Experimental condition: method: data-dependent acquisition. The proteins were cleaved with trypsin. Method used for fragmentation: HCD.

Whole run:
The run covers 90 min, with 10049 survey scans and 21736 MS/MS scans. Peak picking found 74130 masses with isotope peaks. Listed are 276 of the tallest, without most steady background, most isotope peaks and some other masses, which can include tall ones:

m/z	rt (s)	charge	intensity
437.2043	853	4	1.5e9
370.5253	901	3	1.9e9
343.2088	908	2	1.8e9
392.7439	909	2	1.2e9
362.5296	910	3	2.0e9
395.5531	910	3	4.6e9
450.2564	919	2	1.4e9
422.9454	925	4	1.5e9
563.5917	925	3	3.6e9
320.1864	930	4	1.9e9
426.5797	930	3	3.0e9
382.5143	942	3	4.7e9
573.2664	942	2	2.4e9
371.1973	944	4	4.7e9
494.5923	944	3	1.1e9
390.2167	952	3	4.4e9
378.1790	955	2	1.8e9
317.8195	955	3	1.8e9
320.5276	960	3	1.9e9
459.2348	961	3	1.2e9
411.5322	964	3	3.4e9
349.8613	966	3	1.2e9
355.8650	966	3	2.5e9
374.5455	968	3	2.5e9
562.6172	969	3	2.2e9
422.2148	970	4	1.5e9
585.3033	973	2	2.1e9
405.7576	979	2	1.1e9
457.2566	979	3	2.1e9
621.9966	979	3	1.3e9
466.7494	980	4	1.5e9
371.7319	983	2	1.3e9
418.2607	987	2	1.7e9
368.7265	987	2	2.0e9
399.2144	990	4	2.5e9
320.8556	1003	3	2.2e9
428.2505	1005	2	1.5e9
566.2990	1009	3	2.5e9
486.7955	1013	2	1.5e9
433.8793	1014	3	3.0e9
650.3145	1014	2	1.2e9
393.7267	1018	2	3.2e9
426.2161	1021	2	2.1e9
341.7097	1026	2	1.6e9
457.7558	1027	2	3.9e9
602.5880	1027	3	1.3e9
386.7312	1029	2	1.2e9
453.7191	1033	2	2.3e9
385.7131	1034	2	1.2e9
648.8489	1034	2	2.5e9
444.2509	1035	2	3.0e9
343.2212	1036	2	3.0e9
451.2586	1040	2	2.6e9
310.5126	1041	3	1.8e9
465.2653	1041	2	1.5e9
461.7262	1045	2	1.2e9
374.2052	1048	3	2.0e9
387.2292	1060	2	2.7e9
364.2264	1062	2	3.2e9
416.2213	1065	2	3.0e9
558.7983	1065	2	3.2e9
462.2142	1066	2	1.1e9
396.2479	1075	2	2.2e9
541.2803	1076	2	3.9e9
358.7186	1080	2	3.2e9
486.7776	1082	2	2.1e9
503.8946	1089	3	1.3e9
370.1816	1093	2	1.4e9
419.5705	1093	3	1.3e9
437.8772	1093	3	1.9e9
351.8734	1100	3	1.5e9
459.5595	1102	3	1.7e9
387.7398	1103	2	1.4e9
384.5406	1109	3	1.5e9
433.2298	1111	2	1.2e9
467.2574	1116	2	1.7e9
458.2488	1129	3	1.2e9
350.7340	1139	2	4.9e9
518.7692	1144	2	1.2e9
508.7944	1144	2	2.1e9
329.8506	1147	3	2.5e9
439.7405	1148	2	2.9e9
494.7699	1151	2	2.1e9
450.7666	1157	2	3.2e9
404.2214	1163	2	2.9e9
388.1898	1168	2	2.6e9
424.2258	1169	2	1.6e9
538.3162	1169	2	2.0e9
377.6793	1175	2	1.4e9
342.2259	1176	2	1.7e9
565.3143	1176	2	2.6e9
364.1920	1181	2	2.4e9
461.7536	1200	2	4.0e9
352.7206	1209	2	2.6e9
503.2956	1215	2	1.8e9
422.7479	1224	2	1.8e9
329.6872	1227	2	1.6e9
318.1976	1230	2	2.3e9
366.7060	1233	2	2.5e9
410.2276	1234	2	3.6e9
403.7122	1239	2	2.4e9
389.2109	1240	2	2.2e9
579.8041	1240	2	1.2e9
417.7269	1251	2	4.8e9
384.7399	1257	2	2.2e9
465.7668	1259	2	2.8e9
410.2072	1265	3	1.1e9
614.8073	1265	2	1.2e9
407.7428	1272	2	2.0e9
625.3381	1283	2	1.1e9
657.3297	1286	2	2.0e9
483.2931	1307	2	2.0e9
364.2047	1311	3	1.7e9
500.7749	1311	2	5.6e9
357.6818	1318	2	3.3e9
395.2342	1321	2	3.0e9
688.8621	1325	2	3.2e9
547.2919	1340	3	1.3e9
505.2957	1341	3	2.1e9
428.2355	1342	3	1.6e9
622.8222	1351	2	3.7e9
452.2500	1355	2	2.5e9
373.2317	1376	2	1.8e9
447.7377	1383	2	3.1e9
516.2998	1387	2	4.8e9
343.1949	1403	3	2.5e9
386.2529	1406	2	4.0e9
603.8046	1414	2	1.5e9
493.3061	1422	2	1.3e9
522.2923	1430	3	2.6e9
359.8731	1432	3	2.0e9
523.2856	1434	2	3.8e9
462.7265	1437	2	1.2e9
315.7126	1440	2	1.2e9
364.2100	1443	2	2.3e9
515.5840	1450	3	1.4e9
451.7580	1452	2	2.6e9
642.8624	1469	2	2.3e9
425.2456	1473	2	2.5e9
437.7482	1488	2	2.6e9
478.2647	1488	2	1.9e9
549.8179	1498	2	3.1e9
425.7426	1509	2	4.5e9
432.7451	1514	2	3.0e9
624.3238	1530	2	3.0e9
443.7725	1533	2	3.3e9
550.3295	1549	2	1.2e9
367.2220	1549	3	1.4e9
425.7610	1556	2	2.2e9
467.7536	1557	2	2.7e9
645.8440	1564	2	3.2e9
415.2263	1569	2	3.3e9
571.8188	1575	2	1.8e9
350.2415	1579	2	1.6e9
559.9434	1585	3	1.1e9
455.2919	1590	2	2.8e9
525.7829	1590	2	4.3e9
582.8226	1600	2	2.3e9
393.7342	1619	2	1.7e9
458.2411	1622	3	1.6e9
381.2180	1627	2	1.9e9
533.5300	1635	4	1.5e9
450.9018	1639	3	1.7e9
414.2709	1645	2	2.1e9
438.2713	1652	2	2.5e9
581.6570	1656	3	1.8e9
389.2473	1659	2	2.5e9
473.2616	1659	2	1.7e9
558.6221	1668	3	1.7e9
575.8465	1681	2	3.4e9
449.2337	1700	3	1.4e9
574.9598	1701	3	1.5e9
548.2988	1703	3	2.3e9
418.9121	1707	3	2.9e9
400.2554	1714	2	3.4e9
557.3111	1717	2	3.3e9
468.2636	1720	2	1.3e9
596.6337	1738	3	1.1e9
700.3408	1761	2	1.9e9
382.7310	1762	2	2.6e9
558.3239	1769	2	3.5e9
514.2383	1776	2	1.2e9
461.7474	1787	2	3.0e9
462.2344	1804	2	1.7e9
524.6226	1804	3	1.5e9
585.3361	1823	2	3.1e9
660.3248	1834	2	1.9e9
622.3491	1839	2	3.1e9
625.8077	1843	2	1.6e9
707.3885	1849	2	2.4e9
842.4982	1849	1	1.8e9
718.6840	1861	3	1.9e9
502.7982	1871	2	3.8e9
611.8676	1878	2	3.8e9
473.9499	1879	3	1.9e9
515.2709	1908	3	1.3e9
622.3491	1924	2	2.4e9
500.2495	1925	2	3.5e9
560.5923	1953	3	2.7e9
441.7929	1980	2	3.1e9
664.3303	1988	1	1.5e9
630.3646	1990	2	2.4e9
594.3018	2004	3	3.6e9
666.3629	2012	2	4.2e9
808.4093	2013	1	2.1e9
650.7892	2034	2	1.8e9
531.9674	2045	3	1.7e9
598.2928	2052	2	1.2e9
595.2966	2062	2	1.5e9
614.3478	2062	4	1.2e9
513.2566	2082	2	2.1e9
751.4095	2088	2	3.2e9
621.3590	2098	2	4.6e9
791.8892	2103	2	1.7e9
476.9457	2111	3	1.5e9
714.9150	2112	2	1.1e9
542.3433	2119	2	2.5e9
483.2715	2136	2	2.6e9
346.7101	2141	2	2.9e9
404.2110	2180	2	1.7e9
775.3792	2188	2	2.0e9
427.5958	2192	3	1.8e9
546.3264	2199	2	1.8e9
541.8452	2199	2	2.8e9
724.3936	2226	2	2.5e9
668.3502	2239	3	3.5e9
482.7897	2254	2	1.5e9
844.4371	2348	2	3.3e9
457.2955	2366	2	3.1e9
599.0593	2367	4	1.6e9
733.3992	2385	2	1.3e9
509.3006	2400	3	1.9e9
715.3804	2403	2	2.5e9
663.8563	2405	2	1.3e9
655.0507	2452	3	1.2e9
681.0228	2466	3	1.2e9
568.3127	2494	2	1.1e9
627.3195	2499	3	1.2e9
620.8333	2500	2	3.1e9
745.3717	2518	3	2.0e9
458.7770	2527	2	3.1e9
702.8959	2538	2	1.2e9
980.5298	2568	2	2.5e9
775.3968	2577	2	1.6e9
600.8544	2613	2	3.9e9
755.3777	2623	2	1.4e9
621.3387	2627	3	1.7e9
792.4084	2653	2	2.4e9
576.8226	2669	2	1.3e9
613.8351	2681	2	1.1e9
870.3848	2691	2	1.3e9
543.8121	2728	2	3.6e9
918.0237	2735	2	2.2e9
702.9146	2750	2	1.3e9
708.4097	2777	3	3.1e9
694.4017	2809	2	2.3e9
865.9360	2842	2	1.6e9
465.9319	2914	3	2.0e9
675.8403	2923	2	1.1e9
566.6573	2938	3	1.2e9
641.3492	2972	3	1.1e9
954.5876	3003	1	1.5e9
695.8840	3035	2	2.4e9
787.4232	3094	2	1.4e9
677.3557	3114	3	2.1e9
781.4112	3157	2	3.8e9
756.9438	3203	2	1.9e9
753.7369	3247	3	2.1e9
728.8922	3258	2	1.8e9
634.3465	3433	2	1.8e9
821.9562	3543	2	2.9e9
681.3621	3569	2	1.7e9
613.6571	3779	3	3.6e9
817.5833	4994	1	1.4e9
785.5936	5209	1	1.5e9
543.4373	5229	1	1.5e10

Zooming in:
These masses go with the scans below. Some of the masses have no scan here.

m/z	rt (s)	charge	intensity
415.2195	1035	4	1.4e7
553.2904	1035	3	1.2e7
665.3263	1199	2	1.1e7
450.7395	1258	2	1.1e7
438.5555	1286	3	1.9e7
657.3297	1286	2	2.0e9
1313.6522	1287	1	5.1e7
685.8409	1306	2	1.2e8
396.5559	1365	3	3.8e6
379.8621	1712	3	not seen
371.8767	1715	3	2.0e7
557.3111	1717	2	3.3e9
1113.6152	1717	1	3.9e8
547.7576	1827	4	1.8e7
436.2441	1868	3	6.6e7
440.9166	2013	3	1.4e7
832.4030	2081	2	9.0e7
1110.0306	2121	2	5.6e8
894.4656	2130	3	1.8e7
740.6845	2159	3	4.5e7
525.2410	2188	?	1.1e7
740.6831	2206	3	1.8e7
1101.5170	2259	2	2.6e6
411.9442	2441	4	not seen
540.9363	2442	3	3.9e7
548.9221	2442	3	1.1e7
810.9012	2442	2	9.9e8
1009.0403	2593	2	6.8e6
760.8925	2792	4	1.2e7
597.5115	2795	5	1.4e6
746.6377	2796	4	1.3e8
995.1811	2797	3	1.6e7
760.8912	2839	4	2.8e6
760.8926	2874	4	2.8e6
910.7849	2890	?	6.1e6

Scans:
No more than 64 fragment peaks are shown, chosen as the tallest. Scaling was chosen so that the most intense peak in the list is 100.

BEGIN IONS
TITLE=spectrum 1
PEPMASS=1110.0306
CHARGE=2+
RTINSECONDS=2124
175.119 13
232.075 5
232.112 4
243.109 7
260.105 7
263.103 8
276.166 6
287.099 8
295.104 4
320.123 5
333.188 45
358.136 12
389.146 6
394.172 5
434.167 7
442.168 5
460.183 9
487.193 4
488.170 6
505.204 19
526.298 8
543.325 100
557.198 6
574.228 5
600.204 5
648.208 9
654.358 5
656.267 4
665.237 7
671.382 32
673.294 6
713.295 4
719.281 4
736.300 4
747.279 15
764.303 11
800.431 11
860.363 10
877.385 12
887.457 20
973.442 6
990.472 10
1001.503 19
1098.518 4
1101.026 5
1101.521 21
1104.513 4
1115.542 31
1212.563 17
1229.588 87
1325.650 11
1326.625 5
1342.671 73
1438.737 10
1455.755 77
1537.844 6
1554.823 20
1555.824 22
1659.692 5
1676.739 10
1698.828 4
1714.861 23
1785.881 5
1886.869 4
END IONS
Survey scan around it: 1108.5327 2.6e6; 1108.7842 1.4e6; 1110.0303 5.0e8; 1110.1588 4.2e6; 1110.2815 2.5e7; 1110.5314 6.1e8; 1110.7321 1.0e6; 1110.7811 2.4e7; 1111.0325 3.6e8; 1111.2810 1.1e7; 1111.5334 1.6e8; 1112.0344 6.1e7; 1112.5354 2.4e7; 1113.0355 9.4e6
Match: FDGNAC(cam)VILNNNSEQPIGTR
Match confidence: 50%
Other contenders: FDGNAC(cam)VLLNNNSEQPIGTR (50%)
Assigned peaks under the best match:
543.325	y5
1229.588	y11
1455.755	y13
1342.671	y12
333.188	y3
671.382	y6
1115.542	y10
1714.861	y15
1555.824	y14 13C
1101.521	prec-NH3 2+
1554.823	y14
887.457	y8
1001.503	y9
505.204	b5
1212.563	y11-NH3
747.279	b7-NH3
175.119	y1
358.136	DGNA internal
877.385	b8
764.303	b7
1325.650	y12-NH3
800.431	y7
990.472	b9
1438.737	y13-NH3
1676.739	b15
860.363	b8-NH3
648.208	b6-NH3
263.103	b2
526.298	y5-NH3
287.099	DGN internal
434.167	b4
260.105	C(cam)V internal
665.237	b6
243.109	GNA internal
973.442	b9-NH3
276.166	y2
232.075	AC(cam) internal
654.358	y6-NH3
320.123	b3
1785.881	y16
1659.692	b15-NH3
1101.026	prec-H2O 2+
1098.518	y10-NH3
1886.869	b17
232.112	C(cam)V-CO internal
1104.513	b10
487.193	b5-H2O

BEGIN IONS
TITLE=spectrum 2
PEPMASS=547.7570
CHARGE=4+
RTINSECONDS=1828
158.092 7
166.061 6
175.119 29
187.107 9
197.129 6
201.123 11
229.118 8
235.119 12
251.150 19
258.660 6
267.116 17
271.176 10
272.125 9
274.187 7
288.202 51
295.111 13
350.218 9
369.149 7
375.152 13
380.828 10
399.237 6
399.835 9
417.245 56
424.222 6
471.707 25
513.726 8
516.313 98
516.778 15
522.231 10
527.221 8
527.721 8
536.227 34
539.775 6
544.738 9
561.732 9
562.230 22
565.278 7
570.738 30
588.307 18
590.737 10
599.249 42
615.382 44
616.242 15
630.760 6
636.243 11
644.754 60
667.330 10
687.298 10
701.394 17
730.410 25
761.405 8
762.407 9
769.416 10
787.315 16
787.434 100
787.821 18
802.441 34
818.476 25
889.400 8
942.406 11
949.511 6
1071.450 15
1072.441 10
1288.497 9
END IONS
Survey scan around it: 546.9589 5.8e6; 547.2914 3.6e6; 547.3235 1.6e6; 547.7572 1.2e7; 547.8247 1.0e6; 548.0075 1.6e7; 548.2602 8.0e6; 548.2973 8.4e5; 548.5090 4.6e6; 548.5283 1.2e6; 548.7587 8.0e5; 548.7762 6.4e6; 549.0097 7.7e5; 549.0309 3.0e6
Match: LHVHDENN(-nh3)EC(cam)GIGDVVEIR
Match confidence: 35%
Other contenders: LHVHDEN(-nh3)NEC(cam)GIGDVVEIR (35%)
Assigned peaks under the best match:
787.434	y7
516.313	y4
644.754	b11 2+
417.245	y3
288.202	y2
615.382	y5
536.227	b9 2+
175.119	y1
471.707	b8 2+
730.410	y6
251.150	b2
787.821	b14 2+ 13C
787.315	b14 2+
616.242	b10 2+
1071.450	b9
201.123	VE-CO internal
942.406	b8
636.243	b11-NH3 2+
769.416	y7-H2O
271.176	y2-NH3
350.218	b3
1288.497	b11
272.125	GDV internal
229.118	VE internal
527.721	b9-H2O 2+ 13C
527.221	b9-H2O 2+
158.092	y1-NH3
399.237	y3-H2O
258.660	y4 2+

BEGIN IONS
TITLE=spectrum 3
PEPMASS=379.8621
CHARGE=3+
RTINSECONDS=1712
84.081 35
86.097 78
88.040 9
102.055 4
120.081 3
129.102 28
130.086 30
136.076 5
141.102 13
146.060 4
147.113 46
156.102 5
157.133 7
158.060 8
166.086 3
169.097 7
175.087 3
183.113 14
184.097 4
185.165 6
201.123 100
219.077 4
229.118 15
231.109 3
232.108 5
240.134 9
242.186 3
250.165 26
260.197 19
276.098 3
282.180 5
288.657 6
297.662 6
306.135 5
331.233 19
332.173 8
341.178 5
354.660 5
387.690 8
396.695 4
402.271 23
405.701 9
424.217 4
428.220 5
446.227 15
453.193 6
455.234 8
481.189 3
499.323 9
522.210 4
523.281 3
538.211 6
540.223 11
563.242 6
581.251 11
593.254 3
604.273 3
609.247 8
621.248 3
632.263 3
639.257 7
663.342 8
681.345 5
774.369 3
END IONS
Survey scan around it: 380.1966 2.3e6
Match: unknown

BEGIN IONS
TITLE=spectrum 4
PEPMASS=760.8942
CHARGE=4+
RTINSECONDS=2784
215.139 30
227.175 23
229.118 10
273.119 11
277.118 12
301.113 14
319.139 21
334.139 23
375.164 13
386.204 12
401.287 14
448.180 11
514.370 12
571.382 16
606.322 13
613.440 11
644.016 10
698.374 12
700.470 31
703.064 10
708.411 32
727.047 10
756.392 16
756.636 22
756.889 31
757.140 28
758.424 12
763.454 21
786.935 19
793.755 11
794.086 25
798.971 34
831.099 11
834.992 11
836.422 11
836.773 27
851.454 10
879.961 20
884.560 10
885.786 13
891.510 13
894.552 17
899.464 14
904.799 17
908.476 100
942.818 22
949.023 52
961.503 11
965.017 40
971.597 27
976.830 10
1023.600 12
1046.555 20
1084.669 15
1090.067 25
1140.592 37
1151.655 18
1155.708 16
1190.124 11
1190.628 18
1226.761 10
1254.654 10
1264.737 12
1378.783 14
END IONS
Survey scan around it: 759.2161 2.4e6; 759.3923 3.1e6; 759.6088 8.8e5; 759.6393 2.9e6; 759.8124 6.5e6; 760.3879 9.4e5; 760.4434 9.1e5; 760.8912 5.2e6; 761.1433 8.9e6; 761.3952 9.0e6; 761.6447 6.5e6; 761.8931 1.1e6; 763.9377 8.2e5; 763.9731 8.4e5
Match: LTNGFEVTSYIGGEGHNLQEH(cam)SVILIR
Match confidence: 90%
Assigned peaks:
908.476	y16 2+
965.017	y17 2+
1140.592	y20 2+
756.889	prec-NH3 4+ 13C
700.470	y6
215.139	b2
757.140	prec-NH3 4+ 13C2
836.773	y22 3+
794.086	y21 3+ 13C
1090.067	y19 2+
334.139	GFE internal
227.175	IL internal
756.636	prec-NH3 4+
942.818	y25 3+
319.139	NGF internal
879.961	y15 2+
1046.555	y18 2+
786.935	y13 2+
1151.655	y9
1190.628	y21 2+ 13C
894.552	y7
904.799	y24 3+
756.392	prec-H2O 4+
401.287	y3
899.464	y16-H2O 2+
1378.783	y11
301.113	GGEG internal
885.786	y23 3+
514.370	y4
1264.737	y10
277.118	FE internal
758.424	y12 2+
386.204	b4
1023.600	y8
793.755	y21 3+
1190.124	y21 2+
273.119	TNG internal
448.180	NGFE internal
613.440	y5
727.047	y19 3+
851.454	y14 2+
1254.654	y22 2+
229.118	EV internal

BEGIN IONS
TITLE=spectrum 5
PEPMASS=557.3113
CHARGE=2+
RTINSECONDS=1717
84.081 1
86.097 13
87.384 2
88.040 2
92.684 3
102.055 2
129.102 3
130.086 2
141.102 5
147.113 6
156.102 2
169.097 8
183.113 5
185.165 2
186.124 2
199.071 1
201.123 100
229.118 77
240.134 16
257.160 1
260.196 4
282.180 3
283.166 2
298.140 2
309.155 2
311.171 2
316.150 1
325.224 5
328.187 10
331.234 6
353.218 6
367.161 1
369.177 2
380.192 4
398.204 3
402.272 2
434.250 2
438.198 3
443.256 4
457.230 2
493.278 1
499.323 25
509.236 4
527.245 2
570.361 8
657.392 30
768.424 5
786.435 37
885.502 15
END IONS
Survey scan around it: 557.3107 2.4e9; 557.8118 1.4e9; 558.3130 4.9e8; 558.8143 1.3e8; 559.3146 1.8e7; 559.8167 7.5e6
Match: DLVESAPAALK
Match confidence: 99%
Assigned peaks:
201.123	a2
229.118	b2
786.435	y8
657.392	y7
499.323	y5
240.134	APA internal
885.502	y9
86.097	immonium L/I
328.187	b3
570.361	y6
169.097	AP internal
353.218	PAAL internal
331.234	y3
147.113	y1
768.424	y8-H2O
141.102	AP-CO internal
260.196	y2
443.256	y9 2+
129.102	y1-H2O
88.040	a1
130.086	y1-NH3
402.272	y4
102.055	immonium E
298.140	VES-H2O internal
457.230	b4
434.250	y9-H2O 2+
311.171	APAA internal
316.150	VES internal
84.081	immonium K-NH3

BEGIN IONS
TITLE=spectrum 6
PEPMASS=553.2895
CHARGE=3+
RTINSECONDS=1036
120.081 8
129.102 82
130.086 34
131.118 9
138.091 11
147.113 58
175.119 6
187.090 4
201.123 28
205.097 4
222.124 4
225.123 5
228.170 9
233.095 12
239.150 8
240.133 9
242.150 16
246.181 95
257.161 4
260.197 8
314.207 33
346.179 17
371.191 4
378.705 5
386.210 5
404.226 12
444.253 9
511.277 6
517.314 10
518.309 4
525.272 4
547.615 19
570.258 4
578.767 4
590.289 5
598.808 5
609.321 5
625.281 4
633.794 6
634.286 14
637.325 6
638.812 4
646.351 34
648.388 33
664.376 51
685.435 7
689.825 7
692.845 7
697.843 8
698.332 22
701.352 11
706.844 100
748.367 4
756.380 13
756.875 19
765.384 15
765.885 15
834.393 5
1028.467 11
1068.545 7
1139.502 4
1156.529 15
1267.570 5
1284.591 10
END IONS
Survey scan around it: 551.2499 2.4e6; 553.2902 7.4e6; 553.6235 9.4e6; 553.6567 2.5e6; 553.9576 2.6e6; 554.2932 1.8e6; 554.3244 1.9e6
Match: KQQGHRQWFTDVK
Match confidence: 99%
Assigned peaks:
706.844	b11 2+
246.181	y2
129.102	y1-H2O
147.113	y1
130.086	y1-NH3
698.332	b11-NH3 2+
756.875	y12-NH3 2+
547.615	prec-NH3 3+
765.885	y12 2+ 13C
765.384	y12 2+
756.380	b12 2+
701.352	y11 2+
228.170	y2-H2O
240.133	b2-NH3
239.150	b2-H2O
120.081	b2-H2O 2+
697.843	b11-H2O 2+
692.845	y11-NH3 2+
637.325	y10 2+
598.808	b9 2+
590.289	b9-NH3 2+
609.321	y5
525.272	b8 2+
257.161	b2

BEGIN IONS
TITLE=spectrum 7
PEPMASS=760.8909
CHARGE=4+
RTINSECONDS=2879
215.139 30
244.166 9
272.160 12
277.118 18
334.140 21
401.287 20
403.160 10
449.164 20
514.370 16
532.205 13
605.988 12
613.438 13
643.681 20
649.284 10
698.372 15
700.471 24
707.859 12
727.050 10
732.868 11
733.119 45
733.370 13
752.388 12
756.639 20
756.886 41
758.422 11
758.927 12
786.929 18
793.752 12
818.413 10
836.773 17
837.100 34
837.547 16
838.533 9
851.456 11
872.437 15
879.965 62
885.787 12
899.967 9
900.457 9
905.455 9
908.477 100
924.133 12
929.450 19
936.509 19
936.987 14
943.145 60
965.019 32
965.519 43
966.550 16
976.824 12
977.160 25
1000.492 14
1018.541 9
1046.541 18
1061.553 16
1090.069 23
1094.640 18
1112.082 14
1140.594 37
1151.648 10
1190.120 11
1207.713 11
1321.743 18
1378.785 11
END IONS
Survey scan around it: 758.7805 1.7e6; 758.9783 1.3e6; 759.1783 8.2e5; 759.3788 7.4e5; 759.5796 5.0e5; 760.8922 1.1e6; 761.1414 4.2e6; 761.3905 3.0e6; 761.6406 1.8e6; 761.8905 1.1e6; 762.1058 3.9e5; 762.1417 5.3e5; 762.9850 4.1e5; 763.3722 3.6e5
The same precursor as scan 4, but 2 min later. A modification may sit on another residue here, which would move the fragments between the two sites. The peaks in common include that scan's y18 2+, y19 2+, y19 3+, y20 2+, y21 2+, y21 3+, y22 3+ and y23 3+.
Match: LTNGFEVTSYIGGEGH(cam)NLQEHSVILIR
Match confidence: 55%
Other contenders: LTNGFEVTSYIGGEGHNLQEH(cam)SVILIR (10%)
Assigned peaks under the best match:
908.477	y16 2+
879.965	y15 2+
965.519	y17 2+ 13C
756.886	prec-NH3 4+ 13C
1140.594	y20 2+
837.100	y22 3+ 13C
965.019	y17 2+
215.139	b2
700.471	y6
1090.069	y19 2+
334.140	GFE internal
401.287	y3
756.639	prec-NH3 4+
643.681	y17 3+
1321.743	y11
1094.640	y9
786.929	y13 2+
277.118	FE internal
1046.541	y18 2+
836.773	y22 3+
514.370	y4
613.438	y5
758.927	y12 2+ 13C
885.787	y23 3+
793.752	y21 3+
605.988	y16 3+
851.456	y14 2+
1190.120	y21 2+
758.422	y12 2+
1207.713	y10
727.050	y19 3+
899.967	y16-NH3 2+

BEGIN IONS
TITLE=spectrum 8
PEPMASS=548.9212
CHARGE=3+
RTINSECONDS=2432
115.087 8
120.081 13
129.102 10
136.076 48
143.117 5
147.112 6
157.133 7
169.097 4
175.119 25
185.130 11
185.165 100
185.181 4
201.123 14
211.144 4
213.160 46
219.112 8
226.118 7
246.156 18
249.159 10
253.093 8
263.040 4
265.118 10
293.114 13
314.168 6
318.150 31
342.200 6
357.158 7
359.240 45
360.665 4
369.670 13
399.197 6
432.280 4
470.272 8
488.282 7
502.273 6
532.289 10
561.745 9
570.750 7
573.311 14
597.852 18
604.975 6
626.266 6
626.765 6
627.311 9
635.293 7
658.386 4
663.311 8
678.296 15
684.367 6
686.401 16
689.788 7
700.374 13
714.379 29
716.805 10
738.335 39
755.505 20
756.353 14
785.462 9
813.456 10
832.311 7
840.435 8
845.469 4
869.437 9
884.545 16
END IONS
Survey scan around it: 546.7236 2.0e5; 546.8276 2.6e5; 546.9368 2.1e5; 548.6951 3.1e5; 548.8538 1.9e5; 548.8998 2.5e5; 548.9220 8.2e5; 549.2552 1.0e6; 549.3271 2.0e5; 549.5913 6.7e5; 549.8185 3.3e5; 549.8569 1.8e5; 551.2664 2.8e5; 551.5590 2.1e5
Match: VLYEMDGVPEELAR, carrying an aluminium ion in place of three protons (+23.958 Da) at an undetermined site
Match confidence: 90%
Assigned peaks:
185.165	a2
136.076	immonium Y
213.160	b2
359.240	y3
714.379	y6
175.119	y1
246.156	y2
293.114	YE internal
185.130	LA internal
265.118	YE-CO internal
716.805	y12 2+
561.745	y10-H2O 2+
470.272	y4-H2O
832.311	b7
157.133	LA-CO internal
488.282	y4
570.750	y10 2+
626.765	y11-H2O 2+ 13C
626.266	y11-H2O 2+

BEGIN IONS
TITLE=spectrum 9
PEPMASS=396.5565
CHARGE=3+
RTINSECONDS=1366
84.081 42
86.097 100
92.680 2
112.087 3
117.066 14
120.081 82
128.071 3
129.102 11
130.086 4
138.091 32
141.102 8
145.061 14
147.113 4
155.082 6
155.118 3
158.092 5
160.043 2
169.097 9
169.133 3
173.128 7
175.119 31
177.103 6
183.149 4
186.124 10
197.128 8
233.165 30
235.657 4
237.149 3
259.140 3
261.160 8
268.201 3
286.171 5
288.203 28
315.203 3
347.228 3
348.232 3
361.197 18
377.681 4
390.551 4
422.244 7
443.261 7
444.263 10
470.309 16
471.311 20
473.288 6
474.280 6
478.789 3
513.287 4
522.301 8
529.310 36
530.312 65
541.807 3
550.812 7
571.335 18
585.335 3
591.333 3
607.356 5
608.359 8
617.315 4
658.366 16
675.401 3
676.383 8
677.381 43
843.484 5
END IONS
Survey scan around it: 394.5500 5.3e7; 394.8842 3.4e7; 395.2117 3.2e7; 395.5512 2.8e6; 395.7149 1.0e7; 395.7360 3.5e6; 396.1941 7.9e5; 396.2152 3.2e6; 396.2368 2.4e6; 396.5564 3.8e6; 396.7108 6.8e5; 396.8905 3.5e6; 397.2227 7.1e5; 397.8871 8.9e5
Match: SGSIK(cam)SPIWR
Match confidence: 90%
Assigned peaks:
86.097	immonium L/I
175.119	y1
361.197	y2
571.335	y4
658.366	y5
145.061	b2
117.066	a2
522.301	y8 2+
550.812	y9 2+
422.244	y6 2+
443.261	GSIK(cam) internal
474.280	y3
843.484	y6
286.171	y4 2+
158.092	y1-NH3
390.551	prec-H2O 3+
541.807	y9-H2O 2+
112.087	immonium R-NH3
478.789	y7 2+

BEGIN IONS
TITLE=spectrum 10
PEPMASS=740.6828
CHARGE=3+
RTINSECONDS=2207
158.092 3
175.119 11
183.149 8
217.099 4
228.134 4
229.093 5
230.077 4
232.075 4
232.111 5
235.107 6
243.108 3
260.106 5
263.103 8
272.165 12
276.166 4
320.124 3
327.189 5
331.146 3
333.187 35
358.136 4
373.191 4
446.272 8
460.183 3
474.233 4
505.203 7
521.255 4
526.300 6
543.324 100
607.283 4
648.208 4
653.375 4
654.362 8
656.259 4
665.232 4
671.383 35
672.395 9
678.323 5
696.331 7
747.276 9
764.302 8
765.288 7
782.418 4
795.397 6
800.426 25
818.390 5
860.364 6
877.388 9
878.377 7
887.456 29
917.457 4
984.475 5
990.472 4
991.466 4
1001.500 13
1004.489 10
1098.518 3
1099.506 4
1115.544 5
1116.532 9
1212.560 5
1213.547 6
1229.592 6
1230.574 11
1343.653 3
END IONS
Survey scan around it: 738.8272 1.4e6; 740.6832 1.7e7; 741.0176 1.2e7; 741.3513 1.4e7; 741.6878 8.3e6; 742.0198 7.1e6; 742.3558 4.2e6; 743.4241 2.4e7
Match: FDGNAC(cam)VILNN(deam)NSEQPIGTR
Match confidence: 35%
Other contenders: FDGNAC(cam)VLLNN(deam)NSEQPIGTR (35%); FDGNAC(cam)VILN(deam)NNSEQPIGTR (30%)
Assigned peaks under the best match:
543.324	y5
333.187	y3
671.383	y6
887.456	y8
800.426	y7
1001.500	y9
272.165	y5 2+
1230.574	y11
175.119	y1
877.388	b8
1116.532	y10
747.276	b7-NH3
654.362	y6-NH3
263.103	b2
446.272	y4
764.302	b7
505.203	b5
1213.547	y11-NH3
860.364	b8-NH3
526.300	y5-NH3
235.107	a2
260.106	C(cam)V internal
1212.560	y11-H2O
984.475	y9-NH3
232.111	C(cam)V-CO internal
327.189	y6-H2O 2+
648.208	b6-NH3
653.375	y6-H2O
228.134	LN internal
358.136	DGNA internal
665.232	b6
1099.506	y10-NH3
373.191	C(cam)VI internal
990.472	b9
232.075	AC(cam) internal
276.166	y2
782.418	y7-H2O
230.077	NN(deam) internal
1098.518	y10-H2O
158.092	y1-NH3
243.108	GNA internal
320.124	b3
1343.653	y12

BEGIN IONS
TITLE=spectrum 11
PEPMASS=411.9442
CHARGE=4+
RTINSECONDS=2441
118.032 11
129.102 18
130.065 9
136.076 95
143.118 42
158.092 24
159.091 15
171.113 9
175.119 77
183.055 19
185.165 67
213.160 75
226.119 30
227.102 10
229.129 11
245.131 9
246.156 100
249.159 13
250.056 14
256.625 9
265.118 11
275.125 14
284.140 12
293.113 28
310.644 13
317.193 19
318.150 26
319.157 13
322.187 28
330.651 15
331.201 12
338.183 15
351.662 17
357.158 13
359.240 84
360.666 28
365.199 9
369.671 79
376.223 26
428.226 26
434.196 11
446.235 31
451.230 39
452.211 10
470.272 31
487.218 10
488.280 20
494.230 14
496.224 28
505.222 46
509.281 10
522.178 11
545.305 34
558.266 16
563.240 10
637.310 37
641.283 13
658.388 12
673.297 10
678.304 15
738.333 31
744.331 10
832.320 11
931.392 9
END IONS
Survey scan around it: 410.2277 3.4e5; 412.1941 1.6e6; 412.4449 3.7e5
The same neutral mass as scan 8, in a different charge state and at about the same time. A modification may sit on another residue here, which would move the fragments between the two sites. Shared peaks include that scan's b2, y1, y2, y3 and y4.
Match: VLYEMDGVPEELAR plus an aluminium ion in place of three protons (+23.958 Da), site not determined
Match confidence: 90%
Assigned peaks:
246.156	y2
136.076	immonium Y
359.240	y3
369.671	y6 2+
175.119	y1
213.160	b2
185.165	a2
470.272	y4-H2O
738.333	y6
360.666	y6-H2O 2+
293.113	YE internal
496.224	y9-H2O 2+
376.223	b3
158.092	y1-NH3
488.280	y4
641.283	y5
229.129	y2-NH3
265.118	YE-CO internal

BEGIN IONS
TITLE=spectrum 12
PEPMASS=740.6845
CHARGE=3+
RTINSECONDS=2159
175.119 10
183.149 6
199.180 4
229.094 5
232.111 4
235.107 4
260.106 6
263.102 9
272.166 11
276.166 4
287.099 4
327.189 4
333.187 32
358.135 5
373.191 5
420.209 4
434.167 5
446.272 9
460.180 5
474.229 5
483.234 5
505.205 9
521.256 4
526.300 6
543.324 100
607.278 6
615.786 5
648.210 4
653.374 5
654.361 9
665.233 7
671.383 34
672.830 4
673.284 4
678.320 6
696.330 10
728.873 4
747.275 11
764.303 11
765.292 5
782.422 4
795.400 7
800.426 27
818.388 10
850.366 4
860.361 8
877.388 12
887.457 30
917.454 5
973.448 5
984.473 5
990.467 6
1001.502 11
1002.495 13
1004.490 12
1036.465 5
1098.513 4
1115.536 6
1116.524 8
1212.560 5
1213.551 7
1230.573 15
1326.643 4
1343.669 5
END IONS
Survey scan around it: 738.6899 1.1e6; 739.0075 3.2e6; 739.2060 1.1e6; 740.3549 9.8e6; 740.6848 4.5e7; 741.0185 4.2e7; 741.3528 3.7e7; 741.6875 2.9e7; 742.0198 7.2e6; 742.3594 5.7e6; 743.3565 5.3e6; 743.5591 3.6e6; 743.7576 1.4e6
Match: FDGNAC(cam)VILNN(deam)NSEQPIGTR
Match confidence: 40%
Other contenders: FDGNAC(cam)VILN(deam)NNSEQPIGTR (30%); FDGNAC(cam)VILNNN(deam)SEQPIGTR (15%); FDGNAC(cam)VLLNNN(deam)SEQPIGTR (15%)
Assigned peaks under the best match:
543.324	y5
671.383	y6
333.187	y3
887.457	y8
800.426	y7
1230.573	y11
877.388	b8
764.303	b7
272.166	y5 2+
747.275	b7-NH3
1001.502	y9
175.119	y1
446.272	y4
505.205	b5
263.102	b2
654.361	y6-NH3
860.361	b8-NH3
1116.524	y10
1213.551	y11-NH3
665.233	b6
260.106	C(cam)V internal
990.467	b9
526.300	y5-NH3
607.278	y11-NH3 2+
984.473	y9-NH3
358.135	DGNA internal
615.786	y11 2+
373.191	C(cam)VI internal
653.374	y6-H2O
1212.560	y11-H2O
973.448	b9-NH3
434.167	b4
648.210	b6-NH3
782.422	y7-H2O
276.166	y2
235.107	a2
327.189	y6-H2O 2+
287.099	DGN internal
1098.513	y10-H2O
728.873	y13 2+
232.111	C(cam)V-CO internal

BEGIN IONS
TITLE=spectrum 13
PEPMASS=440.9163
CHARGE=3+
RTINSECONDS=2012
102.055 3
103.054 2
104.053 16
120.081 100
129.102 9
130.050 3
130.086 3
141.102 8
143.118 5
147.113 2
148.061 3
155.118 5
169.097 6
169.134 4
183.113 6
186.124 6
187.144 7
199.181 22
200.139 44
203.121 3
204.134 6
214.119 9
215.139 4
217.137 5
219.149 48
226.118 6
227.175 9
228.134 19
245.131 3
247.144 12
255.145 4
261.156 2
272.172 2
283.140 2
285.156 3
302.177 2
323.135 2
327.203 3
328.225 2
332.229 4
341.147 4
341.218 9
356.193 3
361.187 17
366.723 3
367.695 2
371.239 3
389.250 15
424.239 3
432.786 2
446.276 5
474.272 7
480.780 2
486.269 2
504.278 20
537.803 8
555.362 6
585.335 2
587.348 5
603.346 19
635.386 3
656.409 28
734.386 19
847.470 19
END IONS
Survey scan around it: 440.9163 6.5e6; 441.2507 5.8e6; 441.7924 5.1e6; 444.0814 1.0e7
Match: FVNILMVDGK(cam)K
Match confidence: 70%
Assigned peaks:
120.081	immonium F
219.149	a2
200.139	NI-CO internal
199.181	IL-CO internal
504.278	y4
603.346	y5
228.134	NI internal
847.470	y7
734.386	y6
361.187	b3
104.053	immonium M
389.250	y3
247.144	b2
214.119	VN internal
341.218	NIL internal
227.175	IL internal
129.102	y1-H2O
537.803	y9 2+
474.272	b4
186.124	VN-CO internal
217.137	LM-CO internal
446.276	a4
332.229	y2
245.131	LM internal
327.203	VNI internal
424.239	y7 2+
130.086	y1-NH3
371.239	y3-H2O
480.780	y8 2+
486.269	y4-H2O
147.113	y1
302.177	y5 2+
367.695	y6 2+
585.335	y5-H2O

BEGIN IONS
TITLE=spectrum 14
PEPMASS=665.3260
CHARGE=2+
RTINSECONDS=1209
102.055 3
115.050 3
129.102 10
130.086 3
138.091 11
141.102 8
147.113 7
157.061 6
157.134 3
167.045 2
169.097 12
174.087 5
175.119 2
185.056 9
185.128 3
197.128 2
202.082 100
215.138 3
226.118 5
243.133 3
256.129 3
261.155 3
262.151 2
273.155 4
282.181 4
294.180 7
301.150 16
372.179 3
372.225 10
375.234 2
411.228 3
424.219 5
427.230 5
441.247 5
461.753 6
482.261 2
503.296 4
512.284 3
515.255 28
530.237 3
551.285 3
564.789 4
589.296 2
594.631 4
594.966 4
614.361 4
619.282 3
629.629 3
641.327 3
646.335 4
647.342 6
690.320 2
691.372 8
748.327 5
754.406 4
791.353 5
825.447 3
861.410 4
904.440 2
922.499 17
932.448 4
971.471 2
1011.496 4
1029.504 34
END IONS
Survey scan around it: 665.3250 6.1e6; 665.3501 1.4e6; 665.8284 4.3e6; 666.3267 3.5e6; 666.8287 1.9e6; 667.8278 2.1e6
Match: SNVPALEAC(cam)P(ox)QK
Match confidence: 55%
Assigned peaks:
202.082	b2
1029.504	y9
515.255	y9 2+
301.150	b3
169.097	PA internal
129.102	y1-H2O
185.056	b2-NH3
141.102	PA-CO internal
147.113	y1
174.087	a2
748.327	y6
861.410	y7
1011.496	y9-H2O
932.448	y8
273.155	a3
282.181	PAL internal
564.789	y10 2+
157.134	AL-CO internal
130.086	y1-NH3
215.138	LE-CO internal
243.133	LE internal
619.282	y5
185.128	AL internal
102.055	immonium E
530.237	y4-H2O
197.128	VP internal
482.261	PALEA internal

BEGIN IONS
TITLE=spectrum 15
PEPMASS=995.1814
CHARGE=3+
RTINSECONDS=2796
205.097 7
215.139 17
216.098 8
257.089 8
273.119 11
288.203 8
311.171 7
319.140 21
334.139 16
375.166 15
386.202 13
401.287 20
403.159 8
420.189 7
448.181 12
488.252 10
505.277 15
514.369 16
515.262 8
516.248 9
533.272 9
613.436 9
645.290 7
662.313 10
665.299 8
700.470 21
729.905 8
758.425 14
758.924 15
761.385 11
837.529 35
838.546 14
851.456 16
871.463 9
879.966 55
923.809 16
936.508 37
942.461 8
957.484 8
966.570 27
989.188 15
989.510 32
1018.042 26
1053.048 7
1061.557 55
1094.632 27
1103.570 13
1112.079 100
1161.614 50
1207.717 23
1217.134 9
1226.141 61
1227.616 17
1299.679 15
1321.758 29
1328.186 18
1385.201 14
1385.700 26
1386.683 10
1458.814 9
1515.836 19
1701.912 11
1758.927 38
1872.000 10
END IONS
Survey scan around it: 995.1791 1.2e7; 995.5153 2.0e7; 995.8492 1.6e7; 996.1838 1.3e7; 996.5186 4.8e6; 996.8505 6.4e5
Against scan 4, the neutral mass is about 57.03 Da lighter. Recurring here: that scan's b2, b4, y3, y4, y5 and y6. Moved by the same mass: that scan's y7 to 837.529, y8 to 966.570, y9 to 1094.632, y10 to 1207.717, y11 to 1321.758.
Match: LTNGFEVTSYIGGEGHNLQEHSVILIR
Match confidence: 99%
Assigned peaks:
1112.079	y20 2+
1226.141	y22 2+
1061.557	y19 2+
879.966	y16 2+
1161.614	y21 2+
1758.927	y16
936.508	y17 2+
837.529	y7
989.510	prec-NH3 3+
1321.758	y11
1094.632	y9
966.570	y8
1018.042	y18 2+
1385.700	y25 2+ 13C
1207.717	y10
700.470	y6
319.140	NGF internal
401.287	y3
1515.836	y13
1328.186	y24 2+
215.139	b2
334.139	GFE internal
851.456	y15 2+
514.369	y4
923.809	y25 3+
758.924	y13 2+ 13C
1299.679	y23 2+
505.277	a5
758.425	y13 2+
1385.201	y25 2+
1103.570	y20-NH3 2+
386.202	b4
448.181	NGFE internal
273.119	TNG internal
761.385	b7
1701.912	y15
1872.000	y17
662.313	b6
613.436	y5
516.248	b5-NH3
533.272	b5
1458.814	y12
1217.134	y22-H2O 2+
216.098	TN internal
288.203	y2
515.262	b5-H2O
957.484	y26 3+
729.905	y12 2+
1053.048	y19-NH3 2+
420.189	TNGF internal
205.097	GF internal
645.290	b6-NH3
311.171	b3-H2O

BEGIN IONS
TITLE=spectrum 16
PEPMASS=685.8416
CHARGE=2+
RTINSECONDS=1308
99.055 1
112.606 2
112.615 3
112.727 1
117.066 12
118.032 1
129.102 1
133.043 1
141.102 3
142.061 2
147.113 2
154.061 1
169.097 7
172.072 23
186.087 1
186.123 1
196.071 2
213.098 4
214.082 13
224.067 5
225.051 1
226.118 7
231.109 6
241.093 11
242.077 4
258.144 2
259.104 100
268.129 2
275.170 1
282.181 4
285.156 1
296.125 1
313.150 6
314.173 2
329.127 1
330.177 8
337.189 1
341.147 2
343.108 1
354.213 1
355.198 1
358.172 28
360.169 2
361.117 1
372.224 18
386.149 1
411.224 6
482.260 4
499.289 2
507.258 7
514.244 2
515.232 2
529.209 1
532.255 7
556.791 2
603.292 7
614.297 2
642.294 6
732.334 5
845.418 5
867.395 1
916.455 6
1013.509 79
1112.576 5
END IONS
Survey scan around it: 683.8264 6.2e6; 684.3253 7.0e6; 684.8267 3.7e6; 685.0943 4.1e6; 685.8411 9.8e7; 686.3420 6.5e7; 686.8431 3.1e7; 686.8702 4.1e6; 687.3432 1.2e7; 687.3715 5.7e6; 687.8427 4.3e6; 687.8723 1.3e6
Match: (cam)-SNVPALEAC(cam)PQK
Match confidence: 65%
Assigned peaks:
259.104	b2
1013.509	y9
358.172	b3
372.224	y3
117.066	a1
241.093	b2-H2O
330.177	a3
507.258	y9 2+
226.118	PQ internal
169.097	PA internal
603.292	y5
532.255	y4
642.294	PALEAC(cam) internal
411.224	PALE internal
231.109	a2
916.455	y8
732.334	y6
845.418	y7
1112.576	y10
282.181	PAL internal
482.260	PALEA internal
242.077	b2-NH3
141.102	PA-CO internal
556.791	y10 2+
341.147	b3-NH3
514.244	y4-H2O
314.173	ALE internal
147.113	y1
258.144	y2-NH3
515.232	y4-NH3
361.117	EAC(cam) internal
129.102	y1-H2O
275.170	y2
386.149	C(cam)PQ internal
354.213	y3-H2O
343.108	EAC(cam)-H2O internal
355.198	y3-NH3
329.127	AC(cam)P internal
133.043	immonium C(cam)

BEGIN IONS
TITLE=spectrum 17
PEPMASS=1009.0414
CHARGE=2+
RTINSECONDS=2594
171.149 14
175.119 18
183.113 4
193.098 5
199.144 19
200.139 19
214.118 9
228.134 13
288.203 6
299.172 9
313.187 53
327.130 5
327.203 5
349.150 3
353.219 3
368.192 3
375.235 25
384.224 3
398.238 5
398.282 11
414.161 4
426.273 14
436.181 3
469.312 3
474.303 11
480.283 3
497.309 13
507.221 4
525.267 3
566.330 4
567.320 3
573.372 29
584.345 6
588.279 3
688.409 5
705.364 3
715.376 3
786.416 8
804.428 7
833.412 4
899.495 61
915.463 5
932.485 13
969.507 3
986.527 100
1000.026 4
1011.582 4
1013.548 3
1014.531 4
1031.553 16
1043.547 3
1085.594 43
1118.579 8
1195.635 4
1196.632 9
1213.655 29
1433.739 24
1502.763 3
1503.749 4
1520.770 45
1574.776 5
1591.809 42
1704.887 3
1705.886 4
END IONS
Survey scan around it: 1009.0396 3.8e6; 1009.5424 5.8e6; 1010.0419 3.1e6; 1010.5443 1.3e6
Match: no confident match

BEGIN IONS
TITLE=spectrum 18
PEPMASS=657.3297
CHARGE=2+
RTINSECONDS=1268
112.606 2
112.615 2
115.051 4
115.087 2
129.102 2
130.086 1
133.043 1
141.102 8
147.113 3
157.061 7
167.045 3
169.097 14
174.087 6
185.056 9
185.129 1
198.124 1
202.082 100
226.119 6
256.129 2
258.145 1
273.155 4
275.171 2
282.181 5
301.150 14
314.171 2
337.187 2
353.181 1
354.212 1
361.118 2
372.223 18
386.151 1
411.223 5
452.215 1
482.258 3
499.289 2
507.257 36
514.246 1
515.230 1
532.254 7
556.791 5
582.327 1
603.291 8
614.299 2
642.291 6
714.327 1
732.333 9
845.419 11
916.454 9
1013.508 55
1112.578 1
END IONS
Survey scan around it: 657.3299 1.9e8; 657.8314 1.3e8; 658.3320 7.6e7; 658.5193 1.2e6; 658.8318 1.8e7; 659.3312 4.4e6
Match: SNVPALEAC(cam)PQK
Match confidence: 99%
Assigned peaks:
202.082	b2
1013.508	y9
507.257	y9 2+
372.223	y3
301.150	b3
169.097	PA internal
845.419	y7
185.056	b2-NH3
916.454	y8
732.333	y6
603.291	y5
141.102	PA-CO internal
532.254	y4
226.119	PQ internal
642.291	PALEAC(cam) internal
174.087	a2
282.181	PAL internal
411.223	PALE internal
556.791	y10 2+
273.155	a3
482.258	PALEA internal
147.113	y1
129.102	y1-H2O
361.118	EAC(cam) internal
314.171	ALE internal
275.171	y2
386.151	C(cam)PQ internal
185.129	AL internal
1112.578	y10
258.145	y2-NH3
514.246	y4-H2O
130.086	y1-NH3
133.043	immonium C(cam)
515.230	y4-NH3
452.215	b5-NH3
198.124	PQ-CO internal
582.327	b6
354.212	y3-H2O
714.327	y6-H2O

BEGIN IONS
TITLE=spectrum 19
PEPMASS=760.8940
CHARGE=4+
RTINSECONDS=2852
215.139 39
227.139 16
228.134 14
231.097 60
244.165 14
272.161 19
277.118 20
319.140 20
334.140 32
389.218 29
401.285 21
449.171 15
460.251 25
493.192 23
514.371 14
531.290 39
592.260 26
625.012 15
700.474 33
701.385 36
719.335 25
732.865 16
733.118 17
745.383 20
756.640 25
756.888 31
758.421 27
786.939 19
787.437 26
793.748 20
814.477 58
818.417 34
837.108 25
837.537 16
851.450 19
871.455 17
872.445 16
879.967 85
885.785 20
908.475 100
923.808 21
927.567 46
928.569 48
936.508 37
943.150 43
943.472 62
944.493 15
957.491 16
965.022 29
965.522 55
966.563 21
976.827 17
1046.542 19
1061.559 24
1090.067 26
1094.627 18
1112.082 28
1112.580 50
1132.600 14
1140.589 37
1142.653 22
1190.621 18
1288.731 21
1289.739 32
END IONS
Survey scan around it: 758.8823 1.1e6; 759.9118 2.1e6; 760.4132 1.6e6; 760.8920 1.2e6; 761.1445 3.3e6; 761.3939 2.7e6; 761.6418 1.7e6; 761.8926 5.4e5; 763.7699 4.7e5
Match: unassigned

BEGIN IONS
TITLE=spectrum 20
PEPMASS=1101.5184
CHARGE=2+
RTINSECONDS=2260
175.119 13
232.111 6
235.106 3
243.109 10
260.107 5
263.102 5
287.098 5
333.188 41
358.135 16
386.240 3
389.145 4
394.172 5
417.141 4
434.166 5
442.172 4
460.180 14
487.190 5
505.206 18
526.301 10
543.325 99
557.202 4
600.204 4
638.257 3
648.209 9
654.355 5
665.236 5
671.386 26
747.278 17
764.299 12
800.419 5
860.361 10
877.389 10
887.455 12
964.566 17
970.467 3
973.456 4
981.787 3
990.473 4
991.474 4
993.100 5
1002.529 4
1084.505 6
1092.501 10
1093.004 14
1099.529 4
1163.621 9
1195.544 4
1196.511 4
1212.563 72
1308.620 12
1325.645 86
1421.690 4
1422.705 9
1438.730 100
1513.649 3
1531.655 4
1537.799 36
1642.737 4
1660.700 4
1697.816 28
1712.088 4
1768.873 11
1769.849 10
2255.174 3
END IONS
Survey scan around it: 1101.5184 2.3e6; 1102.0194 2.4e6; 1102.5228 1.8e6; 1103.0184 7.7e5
Match: FDGNAC(cam)VILN(-nh3)NNSEQPIGTR
Match confidence: 20%
Other contenders: FDGNAC(cam)VLLN(-nh3)NNSEQPIGTR (20%); FDGNAC(cam)VILNN(-nh3)NSEQPIGTR (20%); FDGNAC(cam)VILNNN(-nh3)SEQPIGTR (20%)
Assigned peaks under the best match:
1438.730	y13
543.325	y5
1325.645	y12
1212.563	y11
333.188	y3
1537.799	y14
1697.816	y15
671.386	y6
505.206	b5
747.278	b7-NH3
358.135	DGNA internal
1093.004	prec-NH3 2+
175.119	y1
1308.620	y12-NH3
887.455	y8
764.299	b7
1768.873	y16
526.301	y5-NH3
243.109	GNA internal
860.361	b8-NH3
877.389	b8
1092.501	prec-H2O 2+
648.209	b6-NH3
232.111	C(cam)V-CO internal
263.102	b2
434.166	b4
800.419	y7
654.355	y6-NH3
260.107	C(cam)V internal
487.190	b5-H2O
665.236	b6
287.098	DGN internal
1421.690	y13-NH3
973.456	b9-NH3
991.474	b9 13C
1531.655	b14
417.141	b4-NH3
1195.544	y11-NH3
990.473	b9
235.106	a2
970.467	y18 2+
1513.649	b14-H2O

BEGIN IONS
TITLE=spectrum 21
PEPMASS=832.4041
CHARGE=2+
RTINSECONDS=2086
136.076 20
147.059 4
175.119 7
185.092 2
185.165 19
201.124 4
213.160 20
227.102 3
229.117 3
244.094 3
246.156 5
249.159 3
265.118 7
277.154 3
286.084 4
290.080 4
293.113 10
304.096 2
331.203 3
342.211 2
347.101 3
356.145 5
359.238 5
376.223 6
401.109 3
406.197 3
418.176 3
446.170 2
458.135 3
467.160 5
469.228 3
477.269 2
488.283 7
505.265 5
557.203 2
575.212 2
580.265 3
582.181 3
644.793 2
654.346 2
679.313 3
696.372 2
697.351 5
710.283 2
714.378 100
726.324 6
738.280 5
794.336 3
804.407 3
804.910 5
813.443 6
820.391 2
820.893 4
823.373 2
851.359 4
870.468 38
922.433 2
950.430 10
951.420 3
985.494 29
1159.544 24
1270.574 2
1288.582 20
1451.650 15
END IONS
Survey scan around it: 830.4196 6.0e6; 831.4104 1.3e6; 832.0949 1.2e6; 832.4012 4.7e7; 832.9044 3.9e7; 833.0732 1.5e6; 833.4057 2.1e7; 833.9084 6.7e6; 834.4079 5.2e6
Match: unidentified

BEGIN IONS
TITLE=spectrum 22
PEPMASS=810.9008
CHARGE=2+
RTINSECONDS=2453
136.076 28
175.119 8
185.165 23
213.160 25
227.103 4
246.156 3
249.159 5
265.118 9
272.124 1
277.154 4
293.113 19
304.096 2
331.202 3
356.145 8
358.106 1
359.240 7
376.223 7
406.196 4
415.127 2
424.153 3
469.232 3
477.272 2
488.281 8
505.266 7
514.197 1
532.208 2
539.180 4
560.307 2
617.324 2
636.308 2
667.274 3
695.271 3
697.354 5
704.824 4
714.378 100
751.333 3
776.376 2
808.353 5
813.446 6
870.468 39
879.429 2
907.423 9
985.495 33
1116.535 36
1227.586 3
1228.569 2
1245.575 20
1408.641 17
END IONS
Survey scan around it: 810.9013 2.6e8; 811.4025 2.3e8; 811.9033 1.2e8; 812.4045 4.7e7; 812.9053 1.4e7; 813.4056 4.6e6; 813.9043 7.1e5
Compared with scan 8, this peptide measures about 23.95 Da lighter. Recurring here: scan 8's b2, y1, y2, y3, y4 and y6. Moved by the same mass, divided by the ion's charge: that scan's b7 to 808.353, y12 2+ to 704.824.
Match: VLYEMDGVPEELAR
Match confidence: 99%
Assigned peaks:
714.378	y6
870.468	y8
1116.535	y10
985.495	y9
136.076	immonium Y
213.160	b2
185.165	a2
1245.575	y11
293.113	YE internal
1408.641	y12
265.118	YE-CO internal
907.423	b8
488.281	y4
356.145	PEE internal
175.119	y1
505.266	b4
376.223	b3
359.240	y3
813.446	y7
808.353	b7
697.354	y6-NH3
249.159	LY-CO internal
406.196	LYE internal
539.180	YEMD internal
704.824	y12 2+
227.103	PE internal
277.154	LY internal
424.153	YEM internal
751.333	b6
246.156	y2
469.232	PEEL internal
477.272	a4
879.429	a8
304.096	MDG internal
617.324	y5
636.308	b5
272.124	DGV internal

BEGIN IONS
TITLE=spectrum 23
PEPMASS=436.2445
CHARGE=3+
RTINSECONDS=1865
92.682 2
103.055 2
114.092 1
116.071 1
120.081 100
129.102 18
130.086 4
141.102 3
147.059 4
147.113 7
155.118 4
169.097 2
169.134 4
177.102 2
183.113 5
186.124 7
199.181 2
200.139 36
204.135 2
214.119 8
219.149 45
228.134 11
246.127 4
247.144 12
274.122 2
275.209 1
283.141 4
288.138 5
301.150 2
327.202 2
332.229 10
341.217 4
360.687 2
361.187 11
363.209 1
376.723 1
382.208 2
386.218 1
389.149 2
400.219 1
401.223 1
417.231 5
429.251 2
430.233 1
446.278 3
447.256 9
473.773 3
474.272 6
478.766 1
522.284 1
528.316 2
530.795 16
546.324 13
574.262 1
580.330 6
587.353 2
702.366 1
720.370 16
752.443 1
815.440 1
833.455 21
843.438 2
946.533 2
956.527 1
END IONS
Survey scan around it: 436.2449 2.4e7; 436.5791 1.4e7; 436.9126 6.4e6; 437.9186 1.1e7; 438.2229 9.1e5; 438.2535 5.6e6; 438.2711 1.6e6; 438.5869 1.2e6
Match: unassigned

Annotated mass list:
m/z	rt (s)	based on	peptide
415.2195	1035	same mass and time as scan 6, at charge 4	KQQGHRQWFTDVK
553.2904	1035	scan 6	KQQGHRQWFTDVK
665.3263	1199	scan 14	SNVPALEAC(cam)P(ox)QK (uncertain)
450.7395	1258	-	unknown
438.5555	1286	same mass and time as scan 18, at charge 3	SNVPALEAC(cam)PQK
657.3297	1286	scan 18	SNVPALEAC(cam)PQK
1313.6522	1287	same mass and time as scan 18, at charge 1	SNVPALEAC(cam)PQK
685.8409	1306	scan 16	(cam)-SNVPALEAC(cam)PQK (uncertain)
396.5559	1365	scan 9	SGSIK(cam)SPIWR
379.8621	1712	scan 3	unknown
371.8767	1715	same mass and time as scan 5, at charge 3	DLVESAPAALK
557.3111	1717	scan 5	DLVESAPAALK
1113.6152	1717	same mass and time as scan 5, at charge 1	DLVESAPAALK
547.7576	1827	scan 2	LHVHDENN(-nh3)EC(cam)GIGDVVEIR (only a guess)
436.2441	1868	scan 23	unknown
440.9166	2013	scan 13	FVNILMVDGK(cam)K (uncertain)
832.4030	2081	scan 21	unknown
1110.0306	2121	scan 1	FDGNAC(cam)VILNNNSEQPIGTR (I or L uncertain)
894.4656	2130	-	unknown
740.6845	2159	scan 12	FDGNAC(cam)VILNN(deam)NSEQPIGTR (site uncertain)
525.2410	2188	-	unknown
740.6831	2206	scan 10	FDGNAC(cam)VILNN(deam)NSEQPIGTR (site uncertain)
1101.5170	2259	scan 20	FDGNAC(cam)VILN(-nh3)NNSEQPIGTR (only a guess)
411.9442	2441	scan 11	VLYEMDGVPEELAR, carrying an aluminium ion in place of three protons (+23.958 Da) at an undetermined site
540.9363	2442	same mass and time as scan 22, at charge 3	VLYEMDGVPEELAR
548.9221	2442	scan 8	VLYEMDGVPEELAR and an aluminium ion in place of three protons (+23.958 Da), position not fixed by the fragments
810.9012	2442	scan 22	VLYEMDGVPEELAR
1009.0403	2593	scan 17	unknown
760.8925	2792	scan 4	LTNGFEVTSYIGGEGHNLQEH(cam)SVILIR
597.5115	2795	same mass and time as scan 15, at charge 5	LTNGFEVTSYIGGEGHNLQEHSVILIR
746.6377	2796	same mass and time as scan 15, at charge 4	LTNGFEVTSYIGGEGHNLQEHSVILIR
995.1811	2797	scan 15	LTNGFEVTSYIGGEGHNLQEHSVILIR
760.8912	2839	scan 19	unknown
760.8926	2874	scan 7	LTNGFEVTSYIGGEGH(cam)NLQEHSVILIR (uncertain)
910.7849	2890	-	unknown